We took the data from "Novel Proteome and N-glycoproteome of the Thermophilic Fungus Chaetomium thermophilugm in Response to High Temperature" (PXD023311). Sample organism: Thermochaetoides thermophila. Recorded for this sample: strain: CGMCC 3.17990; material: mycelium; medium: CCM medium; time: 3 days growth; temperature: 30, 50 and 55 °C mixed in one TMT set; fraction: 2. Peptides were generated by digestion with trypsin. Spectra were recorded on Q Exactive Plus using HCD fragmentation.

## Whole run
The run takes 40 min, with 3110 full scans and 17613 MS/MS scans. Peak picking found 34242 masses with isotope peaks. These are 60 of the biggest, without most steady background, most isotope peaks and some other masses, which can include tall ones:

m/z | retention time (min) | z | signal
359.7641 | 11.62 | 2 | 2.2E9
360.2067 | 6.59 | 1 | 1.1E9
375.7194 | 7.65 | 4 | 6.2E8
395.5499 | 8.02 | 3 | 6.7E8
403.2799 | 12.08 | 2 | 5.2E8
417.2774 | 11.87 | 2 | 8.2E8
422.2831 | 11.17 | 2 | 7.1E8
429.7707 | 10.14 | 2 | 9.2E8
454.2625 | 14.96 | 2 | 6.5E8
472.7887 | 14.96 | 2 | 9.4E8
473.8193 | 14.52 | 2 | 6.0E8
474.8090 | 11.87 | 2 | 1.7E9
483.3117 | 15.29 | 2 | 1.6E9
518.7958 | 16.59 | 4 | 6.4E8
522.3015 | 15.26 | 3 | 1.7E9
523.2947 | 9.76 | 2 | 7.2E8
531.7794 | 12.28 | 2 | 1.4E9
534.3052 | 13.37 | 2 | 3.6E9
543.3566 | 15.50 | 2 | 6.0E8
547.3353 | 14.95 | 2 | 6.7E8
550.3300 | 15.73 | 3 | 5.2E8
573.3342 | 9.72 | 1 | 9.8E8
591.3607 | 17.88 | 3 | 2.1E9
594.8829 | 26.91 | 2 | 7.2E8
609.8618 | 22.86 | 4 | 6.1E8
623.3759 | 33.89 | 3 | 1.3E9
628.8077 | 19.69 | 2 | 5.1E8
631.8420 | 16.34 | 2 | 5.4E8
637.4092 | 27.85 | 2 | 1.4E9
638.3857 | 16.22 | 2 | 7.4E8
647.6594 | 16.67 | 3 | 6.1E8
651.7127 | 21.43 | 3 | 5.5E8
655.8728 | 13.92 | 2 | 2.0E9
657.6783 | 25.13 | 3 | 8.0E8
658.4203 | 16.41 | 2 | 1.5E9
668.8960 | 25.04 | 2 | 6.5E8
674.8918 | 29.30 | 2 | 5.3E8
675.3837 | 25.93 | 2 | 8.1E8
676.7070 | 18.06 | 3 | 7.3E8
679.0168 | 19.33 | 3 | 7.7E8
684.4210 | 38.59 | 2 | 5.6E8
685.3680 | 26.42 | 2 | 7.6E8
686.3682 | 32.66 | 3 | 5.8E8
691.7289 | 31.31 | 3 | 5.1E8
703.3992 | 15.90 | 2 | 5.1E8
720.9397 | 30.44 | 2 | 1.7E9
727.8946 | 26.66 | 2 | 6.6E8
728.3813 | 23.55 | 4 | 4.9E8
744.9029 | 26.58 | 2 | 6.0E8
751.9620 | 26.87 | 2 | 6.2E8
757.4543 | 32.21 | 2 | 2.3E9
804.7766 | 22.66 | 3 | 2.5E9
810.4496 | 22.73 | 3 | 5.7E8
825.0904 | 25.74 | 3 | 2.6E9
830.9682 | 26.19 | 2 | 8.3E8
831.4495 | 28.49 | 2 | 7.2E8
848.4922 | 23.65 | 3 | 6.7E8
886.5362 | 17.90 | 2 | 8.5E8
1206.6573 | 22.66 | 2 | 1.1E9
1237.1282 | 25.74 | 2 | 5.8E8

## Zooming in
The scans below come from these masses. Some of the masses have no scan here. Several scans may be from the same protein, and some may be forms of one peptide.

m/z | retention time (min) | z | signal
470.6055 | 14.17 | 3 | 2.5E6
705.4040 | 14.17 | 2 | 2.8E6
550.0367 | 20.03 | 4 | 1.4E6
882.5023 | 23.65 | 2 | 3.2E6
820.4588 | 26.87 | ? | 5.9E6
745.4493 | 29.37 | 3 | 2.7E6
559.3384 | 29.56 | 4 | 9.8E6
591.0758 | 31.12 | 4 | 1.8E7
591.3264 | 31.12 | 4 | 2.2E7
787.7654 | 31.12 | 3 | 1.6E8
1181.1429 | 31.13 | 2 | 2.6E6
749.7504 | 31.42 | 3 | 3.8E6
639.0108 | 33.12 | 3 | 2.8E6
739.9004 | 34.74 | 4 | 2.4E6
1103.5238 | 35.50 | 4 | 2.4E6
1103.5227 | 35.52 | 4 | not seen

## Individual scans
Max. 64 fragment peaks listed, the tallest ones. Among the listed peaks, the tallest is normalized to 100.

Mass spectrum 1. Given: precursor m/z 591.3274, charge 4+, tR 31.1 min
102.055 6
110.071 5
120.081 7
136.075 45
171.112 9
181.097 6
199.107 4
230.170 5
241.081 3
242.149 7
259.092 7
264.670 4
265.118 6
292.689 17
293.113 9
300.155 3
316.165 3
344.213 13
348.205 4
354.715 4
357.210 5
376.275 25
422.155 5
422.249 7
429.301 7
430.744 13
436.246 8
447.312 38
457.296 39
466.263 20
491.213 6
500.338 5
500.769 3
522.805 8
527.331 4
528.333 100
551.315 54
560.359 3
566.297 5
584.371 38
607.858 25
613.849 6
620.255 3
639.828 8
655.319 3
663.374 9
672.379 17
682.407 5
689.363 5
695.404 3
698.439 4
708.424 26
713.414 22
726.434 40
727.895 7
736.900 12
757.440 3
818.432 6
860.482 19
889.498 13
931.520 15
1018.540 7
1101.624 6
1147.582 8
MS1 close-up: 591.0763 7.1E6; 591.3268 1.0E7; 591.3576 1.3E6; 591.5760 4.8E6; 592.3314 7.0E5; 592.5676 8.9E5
Putative IDs: {"(+229.16)-NLAPTYEELGLAFEHAK(+229.16) at M+1": "99%"}
Protein: protein disulfide-isomerase (CTHT_0065740, G0SGB6, Chaetomium thermophilum)
Fragment assignments: y1 +K(+229.16) at 376.275, y2 +A at 447.312, y3 +H at 584.371, y3++ at 292.689, y4 +E at 713.414, y4++ at 357.210, y5 +F at 860.482, y5++ at 430.744, y6 +A at 931.520, y6++ at 466.263, y7++ +L at 522.805, y8 +G at 1101.624, y8++ at 551.315, y9++ +L at 607.858, y10++ +E at 672.379, y11++ +E at 736.900, y12++ +Y at 818.432, b1 +(+229.16)-N at 344.213, b2 +L at 457.296, b3 +A at 528.333, b5 +PT at 726.434, b6 +Y at 889.498, b7 +E at 1018.540, b8 +E at 1147.582, y4-H2O at 695.404, y4-H2O++ at 348.205, y10-H2O++ at 663.374, y11-H2O++ at 727.895, b5-H2O at 708.424, a2 at 429.301, a3 at 500.338, a5 at 698.439, int LG at 171.112, int PT-H2O at 181.097, int PT at 199.107, int EE-H2O at 241.081, int GLA at 242.149, int EE at 259.092, int TY at 265.118, int YE at 293.113, int ELG at 300.155, int YEE at 422.155, int PTYE at 491.213, int PTYEE at 620.255, imm E at 102.055, imm H at 110.071, imm F at 120.081, imm Y at 136.075, cleaved tag at 230.170

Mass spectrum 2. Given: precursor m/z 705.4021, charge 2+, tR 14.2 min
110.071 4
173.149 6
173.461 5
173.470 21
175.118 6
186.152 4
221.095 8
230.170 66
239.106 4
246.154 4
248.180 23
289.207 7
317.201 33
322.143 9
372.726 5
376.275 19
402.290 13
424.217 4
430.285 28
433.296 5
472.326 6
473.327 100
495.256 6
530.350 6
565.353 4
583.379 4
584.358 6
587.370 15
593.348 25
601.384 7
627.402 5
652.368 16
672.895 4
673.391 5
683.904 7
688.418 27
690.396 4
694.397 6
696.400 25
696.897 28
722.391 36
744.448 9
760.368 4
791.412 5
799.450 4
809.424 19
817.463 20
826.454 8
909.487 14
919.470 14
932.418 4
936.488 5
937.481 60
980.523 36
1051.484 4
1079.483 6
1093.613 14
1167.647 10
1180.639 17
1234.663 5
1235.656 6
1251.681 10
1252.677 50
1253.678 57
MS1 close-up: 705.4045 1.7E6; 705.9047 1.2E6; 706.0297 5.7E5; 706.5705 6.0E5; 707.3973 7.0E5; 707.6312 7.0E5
Putative IDs: {"(+229.16)-SIYESQPK(+229.16)": "99%"}
Protein: JmjC domain-containing protein (CTHT_0030430, G0S3S2, Chaetomium thermophilum)
Fragment assignments: y1 +K(+229.16) at 376.275, y2 +P at 473.327, y3 +Q at 601.384, y4 +S at 688.418, y5 +E at 817.463, y6 +Y at 980.523, y7 +I at 1093.613, b1 +(+229.16)-S at 317.201, b2 +I at 430.285, b3 +Y at 593.348, b4 +E at 722.391, b5 +S at 809.424, b6 +Q at 937.481, y3-H2O at 583.379, y3-NH3 at 584.358, y5-H2O at 799.450, b5-H2O at 791.412, b6-H2O at 919.470, a1 at 289.207, a2 at 402.290, a3 at 565.353, a4 at 694.397, a6 at 909.487, p-H2O++ at 696.400, p-NH3++ at 696.897, cleaved tag at 230.170

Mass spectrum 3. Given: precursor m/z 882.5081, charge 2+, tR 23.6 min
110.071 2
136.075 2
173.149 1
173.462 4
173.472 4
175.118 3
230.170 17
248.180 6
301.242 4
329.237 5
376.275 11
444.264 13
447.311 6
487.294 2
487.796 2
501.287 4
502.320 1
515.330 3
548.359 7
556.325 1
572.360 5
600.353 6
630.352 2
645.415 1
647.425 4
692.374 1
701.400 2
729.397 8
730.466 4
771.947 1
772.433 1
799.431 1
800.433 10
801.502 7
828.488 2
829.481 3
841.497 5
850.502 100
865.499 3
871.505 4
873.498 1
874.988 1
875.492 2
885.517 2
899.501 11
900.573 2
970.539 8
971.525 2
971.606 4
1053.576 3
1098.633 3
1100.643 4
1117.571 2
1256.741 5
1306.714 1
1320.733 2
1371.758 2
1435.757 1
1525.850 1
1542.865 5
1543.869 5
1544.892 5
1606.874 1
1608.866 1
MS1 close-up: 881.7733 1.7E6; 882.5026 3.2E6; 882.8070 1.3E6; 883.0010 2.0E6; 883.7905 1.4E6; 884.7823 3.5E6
Putative IDs: {"(+229.16)-VDGVEAVAM(+15.99)VTAK(+229.16)": "90%"}
Protein: Serine-type endopeptidase-like protein (CTHT_0039850, G0S8P3, Chaetomium thermophilum)
Fragment assignments: y1 +K(+229.16) at 376.275, y2 +A at 447.311, y3 +T at 548.359, y4 +V at 647.425, y6 +AM(+15.99) at 865.499, y11 at 1320.733, y12 +D at 1435.757, b1 +(+229.16)-V at 329.237, b2 +D at 444.264, b3 +G at 501.287, b4 +V at 600.353, b5 +E at 729.397, b6 +A at 800.433, b7 +V at 899.501, b8 +A at 970.539, b9 +M(+15.99) at 1117.571, y5-CH4SO at 730.466, y6-CH4SO at 801.502, y7-CH4SO at 900.573, y8-CH4SO at 971.606, y9-CH4SO at 1100.643, y11-CH4SO at 1256.741, y12-CH4SO at 1371.758, b9-CH4SO at 1053.576, a1 at 301.242, a4 at 572.360, a5 at 701.400, a6 at 772.433, a7 at 871.505, p-CH4SO++ at 850.502, p-H2O++ at 873.498, cleaved tag at 230.170

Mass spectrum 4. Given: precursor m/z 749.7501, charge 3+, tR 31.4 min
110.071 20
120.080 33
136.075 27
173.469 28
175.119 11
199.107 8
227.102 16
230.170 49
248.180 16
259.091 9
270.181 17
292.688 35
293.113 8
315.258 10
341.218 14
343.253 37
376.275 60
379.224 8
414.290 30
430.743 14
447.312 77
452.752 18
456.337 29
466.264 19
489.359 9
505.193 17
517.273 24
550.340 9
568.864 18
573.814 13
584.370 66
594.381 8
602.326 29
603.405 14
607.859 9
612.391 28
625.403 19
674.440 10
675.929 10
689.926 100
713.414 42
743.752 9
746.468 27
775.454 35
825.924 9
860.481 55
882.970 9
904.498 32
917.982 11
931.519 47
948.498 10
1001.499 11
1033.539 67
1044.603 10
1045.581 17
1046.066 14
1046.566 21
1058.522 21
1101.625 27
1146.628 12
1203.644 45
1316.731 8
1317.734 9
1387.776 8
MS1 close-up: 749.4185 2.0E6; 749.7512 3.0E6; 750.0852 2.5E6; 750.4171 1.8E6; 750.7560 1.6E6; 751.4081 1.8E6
Putative IDs: {"(+229.16)-LAPTYEELGLAFEHAK(+229.16)": "99%"}
Protein: protein disulfide-isomerase (CTHT_0065740, G0SGB6, Chaetomium thermophilum)
Fragment assignments: y1 +K(+229.16) at 376.275, y2 +A at 447.312, y3 +H at 584.370, y3++ at 292.688, y4 +E at 713.414, y5 +F at 860.481, y5++ at 430.743, y6 +A at 931.519, y6++ at 466.264, y7 +L at 1044.603, y8 +G at 1101.625, y9++ +L at 607.859, b1 +(+229.16)-L at 343.253, b2 +A at 414.290, b4 +PT at 612.391, b5 +Y at 775.454, b6 +E at 904.498, b7 +E at 1033.539, b8 +L at 1146.628, b9 +G at 1203.644, b10 +L at 1316.731, b11 +A at 1387.776, b4-H2O at 594.381, a1 at 315.258, p-H2O+++ at 743.752, int PT at 199.107, int EE at 259.091, int YE at 293.113, imm H at 110.071, imm F at 120.080, imm Y at 136.075, cleaved tag at 230.170, b10 isotope at 1317.734

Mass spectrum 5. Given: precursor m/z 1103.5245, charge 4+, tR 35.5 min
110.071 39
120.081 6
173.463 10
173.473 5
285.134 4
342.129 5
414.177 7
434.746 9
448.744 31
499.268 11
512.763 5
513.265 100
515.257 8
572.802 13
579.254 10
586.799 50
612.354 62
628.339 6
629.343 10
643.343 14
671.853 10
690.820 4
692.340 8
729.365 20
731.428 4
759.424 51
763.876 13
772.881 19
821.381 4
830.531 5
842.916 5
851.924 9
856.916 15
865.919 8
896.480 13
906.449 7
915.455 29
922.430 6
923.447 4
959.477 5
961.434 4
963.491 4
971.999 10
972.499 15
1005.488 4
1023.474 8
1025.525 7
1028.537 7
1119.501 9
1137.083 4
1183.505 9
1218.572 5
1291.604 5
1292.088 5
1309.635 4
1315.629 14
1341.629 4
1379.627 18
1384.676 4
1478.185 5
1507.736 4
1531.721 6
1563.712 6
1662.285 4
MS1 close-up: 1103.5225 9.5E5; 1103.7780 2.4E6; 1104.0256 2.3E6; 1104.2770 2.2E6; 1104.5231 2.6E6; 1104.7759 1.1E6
Putative IDs: {"(+229.16)-GPIDFHEFIGDSWVILFSHPEDYTPVC(+57.02)TTELGEM(+15.99)AR": "98%"}
Protein: Putative mitochondrial peroxiredoxin prx1 protein (CTHT_0047710, G0SAT5, Chaetomium thermophilum)
Fragment assignments: y5 at 579.254, y6 +L at 692.340, y7 +E at 821.381, y8 +T at 922.430, y9 +T at 1023.474, y10 +C(+57.02) at 1183.505, y12 +PV at 1379.627, y22++ at 1291.604, y27++ at 1563.712, b4 at 612.354, b5 +F at 759.424, b6 +H at 896.480, b6++ at 448.744, b7 +E at 1025.525, b7++ at 513.265, b8++ +F at 586.799, b9++ +I at 643.343, b10++ +G at 671.853, b11++ +D at 729.365, b12++ +S at 772.881, b13++ +W at 865.919, b14++ +V at 915.455, b15++ +I at 971.999, b16++ +L at 1028.537, b22++ at 1384.676, b22+++ at 923.447, y5-CH4SO at 515.257, y6-CH4SO at 628.339, y9-CH4SO at 959.477, y10-CH4SO at 1119.501, y11-CH4SO at 1218.572, y12-CH4SO at 1315.629, b12-H2O++ at 763.876, b13-H2O++ at 856.916, b14-H2O++ at 906.449, b24-H2O++ at 1507.736, a5 at 731.428, int FH at 285.134, int PED at 342.129, int FHE at 414.177, imm H at 110.071, imm F at 120.081, b15++ isotope at 972.499

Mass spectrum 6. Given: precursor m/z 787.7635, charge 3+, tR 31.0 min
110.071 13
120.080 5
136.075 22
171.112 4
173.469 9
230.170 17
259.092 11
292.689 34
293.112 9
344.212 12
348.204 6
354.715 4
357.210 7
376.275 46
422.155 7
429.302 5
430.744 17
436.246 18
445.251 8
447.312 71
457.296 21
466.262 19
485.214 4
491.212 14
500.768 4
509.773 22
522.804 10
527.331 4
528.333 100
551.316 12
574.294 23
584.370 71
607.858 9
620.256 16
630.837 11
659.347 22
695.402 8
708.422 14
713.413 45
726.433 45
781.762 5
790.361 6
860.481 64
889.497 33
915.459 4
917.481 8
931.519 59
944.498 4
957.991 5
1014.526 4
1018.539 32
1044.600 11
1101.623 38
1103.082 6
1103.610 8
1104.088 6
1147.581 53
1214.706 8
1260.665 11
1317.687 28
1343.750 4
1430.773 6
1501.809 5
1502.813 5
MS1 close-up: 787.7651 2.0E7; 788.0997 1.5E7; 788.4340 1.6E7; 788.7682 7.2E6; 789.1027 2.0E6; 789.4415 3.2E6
Relative to scan 4, the neutral mass is about 114.04 Da heavier. Recurring here: that scan's y4, y5, y5++, y6, y6++, y7, y8 and y9++. Shifted by that mass: scan 4's b1 to 457.296 (b2 here), b2 to 528.333 (b3 here), b4 to 726.433 (b5 here), b5 to 889.497 (b6 here), b6 to 1018.539 (b7 here).
Putative IDs: {"(+229.16)-NLAPTYEELGLAFEHAK(+229.16)": "99%"}
Protein: protein disulfide-isomerase (CTHT_0065740, G0SGB6, Chaetomium thermophilum)
Fragment assignments: y1 +K(+229.16) at 376.275, y2 +A at 447.312, y3 +H at 584.370, y3++ at 292.689, y4 +E at 713.413, y4++ at 357.210, y5 +F at 860.481, y5++ at 430.744, y6 +A at 931.519, y6++ at 466.262, y7 +L at 1044.600, y7++ at 522.804, y8 +G at 1101.623, y8++ at 551.316, y9 +L at 1214.706, y9++ at 607.858, y10 +E at 1343.750, y14++ at 917.481, b1 +(+229.16)-N at 344.212, b2 +L at 457.296, b3 +A at 528.333, b5 +PT at 726.433, b6 +Y at 889.497, b7 +E at 1018.539, b8 +E at 1147.581, b9 +L at 1260.665, b10 +G at 1317.687, b11 +L at 1430.773, b12 +A at 1501.809, b15++ +FEH at 957.991, y4-H2O at 695.402, y4-H2O++ at 348.204, b5-H2O at 708.422, a2 at 429.302, p-H2O+++ at 781.762, int LG at 171.112, int EE at 259.092, int YE at 293.112, int YEE at 422.155, int AFEH at 485.214, int PTYE at 491.212, int PTYEE at 620.256, imm H at 110.071, imm F at 120.080, imm Y at 136.075, cleaved tag at 230.170, b12 isotope at 1502.813

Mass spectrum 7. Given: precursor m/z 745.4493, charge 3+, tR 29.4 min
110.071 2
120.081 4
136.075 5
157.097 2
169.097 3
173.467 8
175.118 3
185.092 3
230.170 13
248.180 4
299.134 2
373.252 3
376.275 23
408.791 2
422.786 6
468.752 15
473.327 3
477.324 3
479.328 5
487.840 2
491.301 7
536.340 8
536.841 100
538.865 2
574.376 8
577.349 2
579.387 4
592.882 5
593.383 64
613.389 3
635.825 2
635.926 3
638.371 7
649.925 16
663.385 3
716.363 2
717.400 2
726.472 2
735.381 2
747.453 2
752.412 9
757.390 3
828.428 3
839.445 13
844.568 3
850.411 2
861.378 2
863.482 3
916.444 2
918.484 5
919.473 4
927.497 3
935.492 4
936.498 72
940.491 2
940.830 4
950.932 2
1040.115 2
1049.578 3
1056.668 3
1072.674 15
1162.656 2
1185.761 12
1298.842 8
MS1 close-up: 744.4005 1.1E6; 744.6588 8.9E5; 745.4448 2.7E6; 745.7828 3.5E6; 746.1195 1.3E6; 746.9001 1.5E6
Putative IDs: {"(+229.16)-K(+229.16)SAVLDLIPSNFDK(+229.16)": "99%"}
Protein: protein disulfide-isomerase (CTHT_0065740, G0SGB6, Chaetomium thermophilum)
Fragment assignments: y1 +K(+229.16) at 376.275, y2 +D at 491.301, y3 +F at 638.371, y4 +N at 752.412, y5 +S at 839.445, y6 +P at 936.498, y6++ at 468.752, y7 +I at 1049.578, y8 +L at 1162.656, b3++ +(+229.16)-K(+229.16)SA at 373.252, b4 +V at 844.568, b4++ at 422.786, b5++ +L at 479.328, b6 +D at 1072.674, b6++ at 536.841, b7 +L at 1185.761, b7++ at 593.383, b8 +I at 1298.842, b8++ at 649.925, y4-NH3 at 735.381, y6-H2O at 918.484, y6-NH3 at 919.473, int PS-CO at 157.097, int PS at 185.092, int PSN at 299.134, imm F at 120.081, cleaved tag at 230.170

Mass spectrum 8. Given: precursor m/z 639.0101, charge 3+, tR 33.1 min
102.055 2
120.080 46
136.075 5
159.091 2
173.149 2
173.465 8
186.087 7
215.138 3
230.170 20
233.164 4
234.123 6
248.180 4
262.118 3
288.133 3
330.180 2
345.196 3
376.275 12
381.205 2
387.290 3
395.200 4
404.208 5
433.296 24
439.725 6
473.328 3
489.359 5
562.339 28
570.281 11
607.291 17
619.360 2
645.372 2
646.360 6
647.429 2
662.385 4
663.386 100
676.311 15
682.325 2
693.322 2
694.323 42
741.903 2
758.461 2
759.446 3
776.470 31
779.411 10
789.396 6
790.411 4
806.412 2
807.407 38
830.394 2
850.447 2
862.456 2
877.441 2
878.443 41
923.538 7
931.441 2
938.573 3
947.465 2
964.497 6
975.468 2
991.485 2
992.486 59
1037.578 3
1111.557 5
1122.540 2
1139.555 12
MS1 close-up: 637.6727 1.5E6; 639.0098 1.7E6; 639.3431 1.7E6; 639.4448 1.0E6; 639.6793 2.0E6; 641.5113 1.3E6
Putative IDs: {"(+229.16)-DFDSLANFITE(+57.02)K(+229.16)": "90%"}
Protein: protein disulfide-isomerase (CTHT_0065740, G0SGB6, Chaetomium thermophilum)
Fragment assignments: y1 +K(+229.16) at 376.275, y2 +E(+57.02) at 562.339, y3 +T at 663.386, y4 +I at 776.470, y5 +F at 923.538, y6 +N at 1037.578, b1 +(+229.16)-D at 345.196, b3 +FD at 607.291, b4 +S at 694.323, b5 +L at 807.407, b6 +A at 878.443, b7 +N at 992.486, b8 +F at 1139.555, y3-H2O at 645.372, y3-NH3 at 646.360, y4-H2O at 758.461, y4-NH3 at 759.446, b4-H2O at 676.311, b5-H2O at 789.396, b7-NH3 at 975.468, a5 at 779.411, a6 at 850.447, a7 at 964.497, a8 at 1111.557, int AN at 186.087, int IT at 215.138, int NF-CO at 234.123, int NF at 262.118, imm F at 120.080, cleaved tag at 230.170

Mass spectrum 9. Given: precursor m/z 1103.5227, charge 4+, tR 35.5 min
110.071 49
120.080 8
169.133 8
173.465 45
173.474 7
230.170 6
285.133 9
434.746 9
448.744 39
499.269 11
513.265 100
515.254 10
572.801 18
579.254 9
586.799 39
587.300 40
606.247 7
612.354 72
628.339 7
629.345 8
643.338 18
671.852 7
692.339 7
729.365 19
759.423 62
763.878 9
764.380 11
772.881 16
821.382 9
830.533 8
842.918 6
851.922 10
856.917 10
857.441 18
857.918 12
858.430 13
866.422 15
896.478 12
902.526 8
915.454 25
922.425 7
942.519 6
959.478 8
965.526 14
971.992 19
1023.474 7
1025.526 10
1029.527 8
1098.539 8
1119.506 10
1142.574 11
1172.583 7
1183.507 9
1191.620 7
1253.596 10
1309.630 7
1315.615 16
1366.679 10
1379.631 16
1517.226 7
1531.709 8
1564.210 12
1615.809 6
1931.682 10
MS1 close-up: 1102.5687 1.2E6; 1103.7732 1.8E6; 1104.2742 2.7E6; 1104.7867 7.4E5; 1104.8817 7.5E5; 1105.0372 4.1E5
The same precursor as scan 5 and at about the same time. The peaks in common include scan 5's b15++, y5, y6, y7, y8, y9, y10 and y12.
Putative IDs: {"(+229.16)-GPIDFHEFIGDSWVILFSHPEDYTPVC(+57.02)TTELGEM(+15.99)AR": "98%"}
Protein: Putative mitochondrial peroxiredoxin prx1 protein (CTHT_0047710, G0SAT5, Chaetomium thermophilum)
Fragment assignments: y5 at 579.254, y6 +L at 692.339, y7 +E at 821.382, y8 +T at 922.425, y9 +T at 1023.474, y10 +C(+57.02) at 1183.507, y12 +PV at 1379.631, b4 at 612.354, b5 +F at 759.423, b6 +H at 896.478, b6++ at 448.744, b7 +E at 1025.526, b7++ at 513.265, b8 +F at 1172.583, b8++ at 586.799, b9++ +I at 643.338, b10++ +G at 671.852, b11++ +D at 729.365, b12++ +S at 772.881, b14++ +WV at 915.454, b15++ +I at 971.992, y5-CH4SO at 515.254, y6-CH4SO at 628.339, y8-CH4SO at 858.430, y9-CH4SO at 959.478, y10-CH4SO at 1119.506, b12-H2O++ at 763.878, b13-H2O++ at 856.917, int FH at 285.133, imm H at 110.071, imm F at 120.080, cleaved tag at 230.170, b8++ isotope at 587.300, b12-H2O++ isotope at 764.380

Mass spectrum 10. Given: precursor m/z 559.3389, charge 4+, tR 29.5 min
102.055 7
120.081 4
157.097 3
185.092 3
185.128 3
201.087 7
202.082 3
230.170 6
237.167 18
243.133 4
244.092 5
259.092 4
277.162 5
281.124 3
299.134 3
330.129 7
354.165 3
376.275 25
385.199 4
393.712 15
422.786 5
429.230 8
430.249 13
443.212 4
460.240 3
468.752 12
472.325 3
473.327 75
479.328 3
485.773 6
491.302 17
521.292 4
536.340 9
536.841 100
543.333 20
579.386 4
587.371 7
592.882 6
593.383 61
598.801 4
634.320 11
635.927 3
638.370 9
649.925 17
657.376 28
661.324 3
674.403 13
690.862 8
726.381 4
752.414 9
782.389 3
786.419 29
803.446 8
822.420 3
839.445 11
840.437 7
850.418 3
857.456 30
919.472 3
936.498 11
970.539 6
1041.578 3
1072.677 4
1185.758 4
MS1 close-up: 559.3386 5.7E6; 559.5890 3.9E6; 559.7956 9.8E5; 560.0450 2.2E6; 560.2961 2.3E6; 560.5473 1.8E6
The same neutral mass as scan 7, at another charge and at about the same time. The peaks in common include that scan's b8++, y1, y2, y3, y4, y5, y6 and y6++.
Putative IDs: {"(+229.16)-K(+229.16)SAVLDLIPSNFDK(+229.16)": "99%"}
Protein: protein disulfide-isomerase (CTHT_0065740, G0SGB6, Chaetomium thermophilum)
Fragment assignments: y1 +K(+229.16) at 376.275, y2 +D at 491.302, y3 +F at 638.370, y4 +N at 752.414, y5 +S at 839.445, y6 +P at 936.498, y6++ at 468.752, b4++ at 422.786, b5++ +L at 479.328, b6 +D at 1072.677, b6++ at 536.841, b7 +L at 1185.758, b7++ at 593.383, b8++ +I at 649.925, y5-NH3 at 822.420, y6-NH3 at 919.472, y6-NH3++ at 460.240, int PS-CO at 157.097, int PS at 185.092, int SN at 202.082, int PSN-H2O at 281.124, int PSN at 299.134, imm F at 120.081, cleaved tag at 230.170

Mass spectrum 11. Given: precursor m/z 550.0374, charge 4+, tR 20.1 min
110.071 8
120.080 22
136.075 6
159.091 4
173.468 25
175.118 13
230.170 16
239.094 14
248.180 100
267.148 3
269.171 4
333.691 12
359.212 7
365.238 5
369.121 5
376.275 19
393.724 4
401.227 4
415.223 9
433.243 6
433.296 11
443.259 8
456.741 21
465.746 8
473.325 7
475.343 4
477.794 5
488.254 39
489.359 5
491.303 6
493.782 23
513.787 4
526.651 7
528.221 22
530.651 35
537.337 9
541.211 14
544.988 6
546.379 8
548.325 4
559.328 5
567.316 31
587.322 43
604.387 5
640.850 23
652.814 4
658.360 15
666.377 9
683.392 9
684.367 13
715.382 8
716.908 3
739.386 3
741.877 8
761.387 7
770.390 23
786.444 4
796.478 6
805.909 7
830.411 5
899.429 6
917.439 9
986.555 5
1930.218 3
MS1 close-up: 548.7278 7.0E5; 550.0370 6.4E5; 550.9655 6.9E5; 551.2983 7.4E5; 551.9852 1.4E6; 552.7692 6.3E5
Putative IDs: unassigned

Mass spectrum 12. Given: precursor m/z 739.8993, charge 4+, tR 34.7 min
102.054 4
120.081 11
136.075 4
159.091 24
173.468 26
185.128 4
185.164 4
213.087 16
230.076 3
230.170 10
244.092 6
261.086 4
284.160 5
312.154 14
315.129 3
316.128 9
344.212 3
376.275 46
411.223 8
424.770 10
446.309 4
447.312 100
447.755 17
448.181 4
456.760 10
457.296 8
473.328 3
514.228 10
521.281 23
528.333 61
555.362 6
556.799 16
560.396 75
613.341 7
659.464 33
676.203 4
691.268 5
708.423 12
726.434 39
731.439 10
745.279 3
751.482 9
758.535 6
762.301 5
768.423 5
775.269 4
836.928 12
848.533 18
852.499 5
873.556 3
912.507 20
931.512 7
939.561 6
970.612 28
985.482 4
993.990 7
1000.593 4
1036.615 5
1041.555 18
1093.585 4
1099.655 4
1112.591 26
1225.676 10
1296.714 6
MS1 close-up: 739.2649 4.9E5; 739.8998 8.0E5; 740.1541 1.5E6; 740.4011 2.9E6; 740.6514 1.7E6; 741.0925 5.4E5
Putative IDs: {"(+229.16)-NLAPTWEALANN(+0.98)FANEPDVVIAK(+229.16)": "45%", "(+229.16)-NLAPTWEALAN(+0.98)NFANEPDVVIAK(+229.16)": "40%", "(+229.16)-NLAPTWEALANNFAN(+0.98)EPDVVIAK(+229.16)": "5%"}
Protein: protein disulfide-isomerase (CTHT_0065740, G0SGB6, Chaetomium thermophilum)
Fragment assignments (best match): y1 +K(+229.16) at 376.275, y2 +A at 447.312, y3 +I at 560.396, y4 +V at 659.464, y5 +V at 758.535, y6 +D at 873.556, y7 +P at 970.612, y8 +E at 1099.655, b1 +(+229.16)-N at 344.212, b2 +L at 457.296, b3 +A at 528.333, b5 +PT at 726.434, b6 +W at 912.507, b7 +E at 1041.555, b8 +A at 1112.591, b9 +L at 1225.676, b10 +A at 1296.714, b5-H2O at 708.423, int LA at 185.128, int PD at 213.087, int NN(+0.98) at 230.076, int NE at 244.092, int PDV at 312.154, int ANE at 315.129, int WE at 316.128, int PDVV at 411.223, int ANN(+0.98)F at 448.181, int PTWE at 514.228, imm E at 102.054, imm F at 120.081, imm W at 159.091, cleaved tag at 230.170

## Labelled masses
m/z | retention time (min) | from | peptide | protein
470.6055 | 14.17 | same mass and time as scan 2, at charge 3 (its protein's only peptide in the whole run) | (+229.16)-SIYESQPK(+229.16) | JmjC domain-containing protein (G0S3S2) (rests on one peptide)
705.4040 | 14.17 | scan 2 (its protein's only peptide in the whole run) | (+229.16)-SIYESQPK(+229.16) | JmjC domain-containing protein (G0S3S2) (rests on one peptide)
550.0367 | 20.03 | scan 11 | unknown | -
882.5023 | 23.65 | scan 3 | (+229.16)-VDGVEAVAM(+15.99)VTAK(+229.16) | Serine-type endopeptidase-like protein (G0S8P3)
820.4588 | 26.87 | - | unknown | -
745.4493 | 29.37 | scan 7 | (+229.16)-K(+229.16)SAVLDLIPSNFDK(+229.16) | protein disulfide-isomerase (G0SGB6)
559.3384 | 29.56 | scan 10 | (+229.16)-K(+229.16)SAVLDLIPSNFDK(+229.16) | protein disulfide-isomerase (G0SGB6)
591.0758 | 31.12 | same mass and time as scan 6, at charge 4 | (+229.16)-NLAPTYEELGLAFEHAK(+229.16) | protein disulfide-isomerase (G0SGB6)
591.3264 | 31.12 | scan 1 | (+229.16)-NLAPTYEELGLAFEHAK(+229.16) at M+1 | protein disulfide-isomerase (G0SGB6)
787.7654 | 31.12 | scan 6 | (+229.16)-NLAPTYEELGLAFEHAK(+229.16) | protein disulfide-isomerase (G0SGB6)
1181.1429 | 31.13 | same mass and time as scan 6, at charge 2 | (+229.16)-NLAPTYEELGLAFEHAK(+229.16) | protein disulfide-isomerase (G0SGB6)
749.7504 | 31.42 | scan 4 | (+229.16)-LAPTYEELGLAFEHAK(+229.16) | protein disulfide-isomerase (G0SGB6)
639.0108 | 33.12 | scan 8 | (+229.16)-DFDSLANFITE(+57.02)K(+229.16) | protein disulfide-isomerase (G0SGB6)
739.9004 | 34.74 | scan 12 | (+229.16)-NLAPTWEALANN(+0.98)FANEPDVVIAK(+229.16) (uncertain) | protein disulfide-isomerase (G0SGB6)
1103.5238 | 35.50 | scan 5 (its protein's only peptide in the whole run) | (+229.16)-GPIDFHEFIGDSWVILFSHPEDYTPVC(+57.02)TTELGEM(+15.99)AR | Putative mitochondrial peroxiredoxin prx1 protein (G0SAT5) (rests on one peptide)
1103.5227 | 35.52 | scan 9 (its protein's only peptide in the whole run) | (+229.16)-GPIDFHEFIGDSWVILFSHPEDYTPVC(+57.02)TTELGEM(+15.99)AR | Putative mitochondrial peroxiredoxin prx1 protein (G0SAT5) (rests on one peptide)

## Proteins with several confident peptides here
- Scans 1, 4, 6, 7, 8, 10 and 12: 5 peptides of protein disulfide-isomerase (CTHT_0065740, G0SGB6, Chaetomium thermophilum). These scans cover residues 19-32, 55-71, 117-128 and 175-197 of its 372 residues.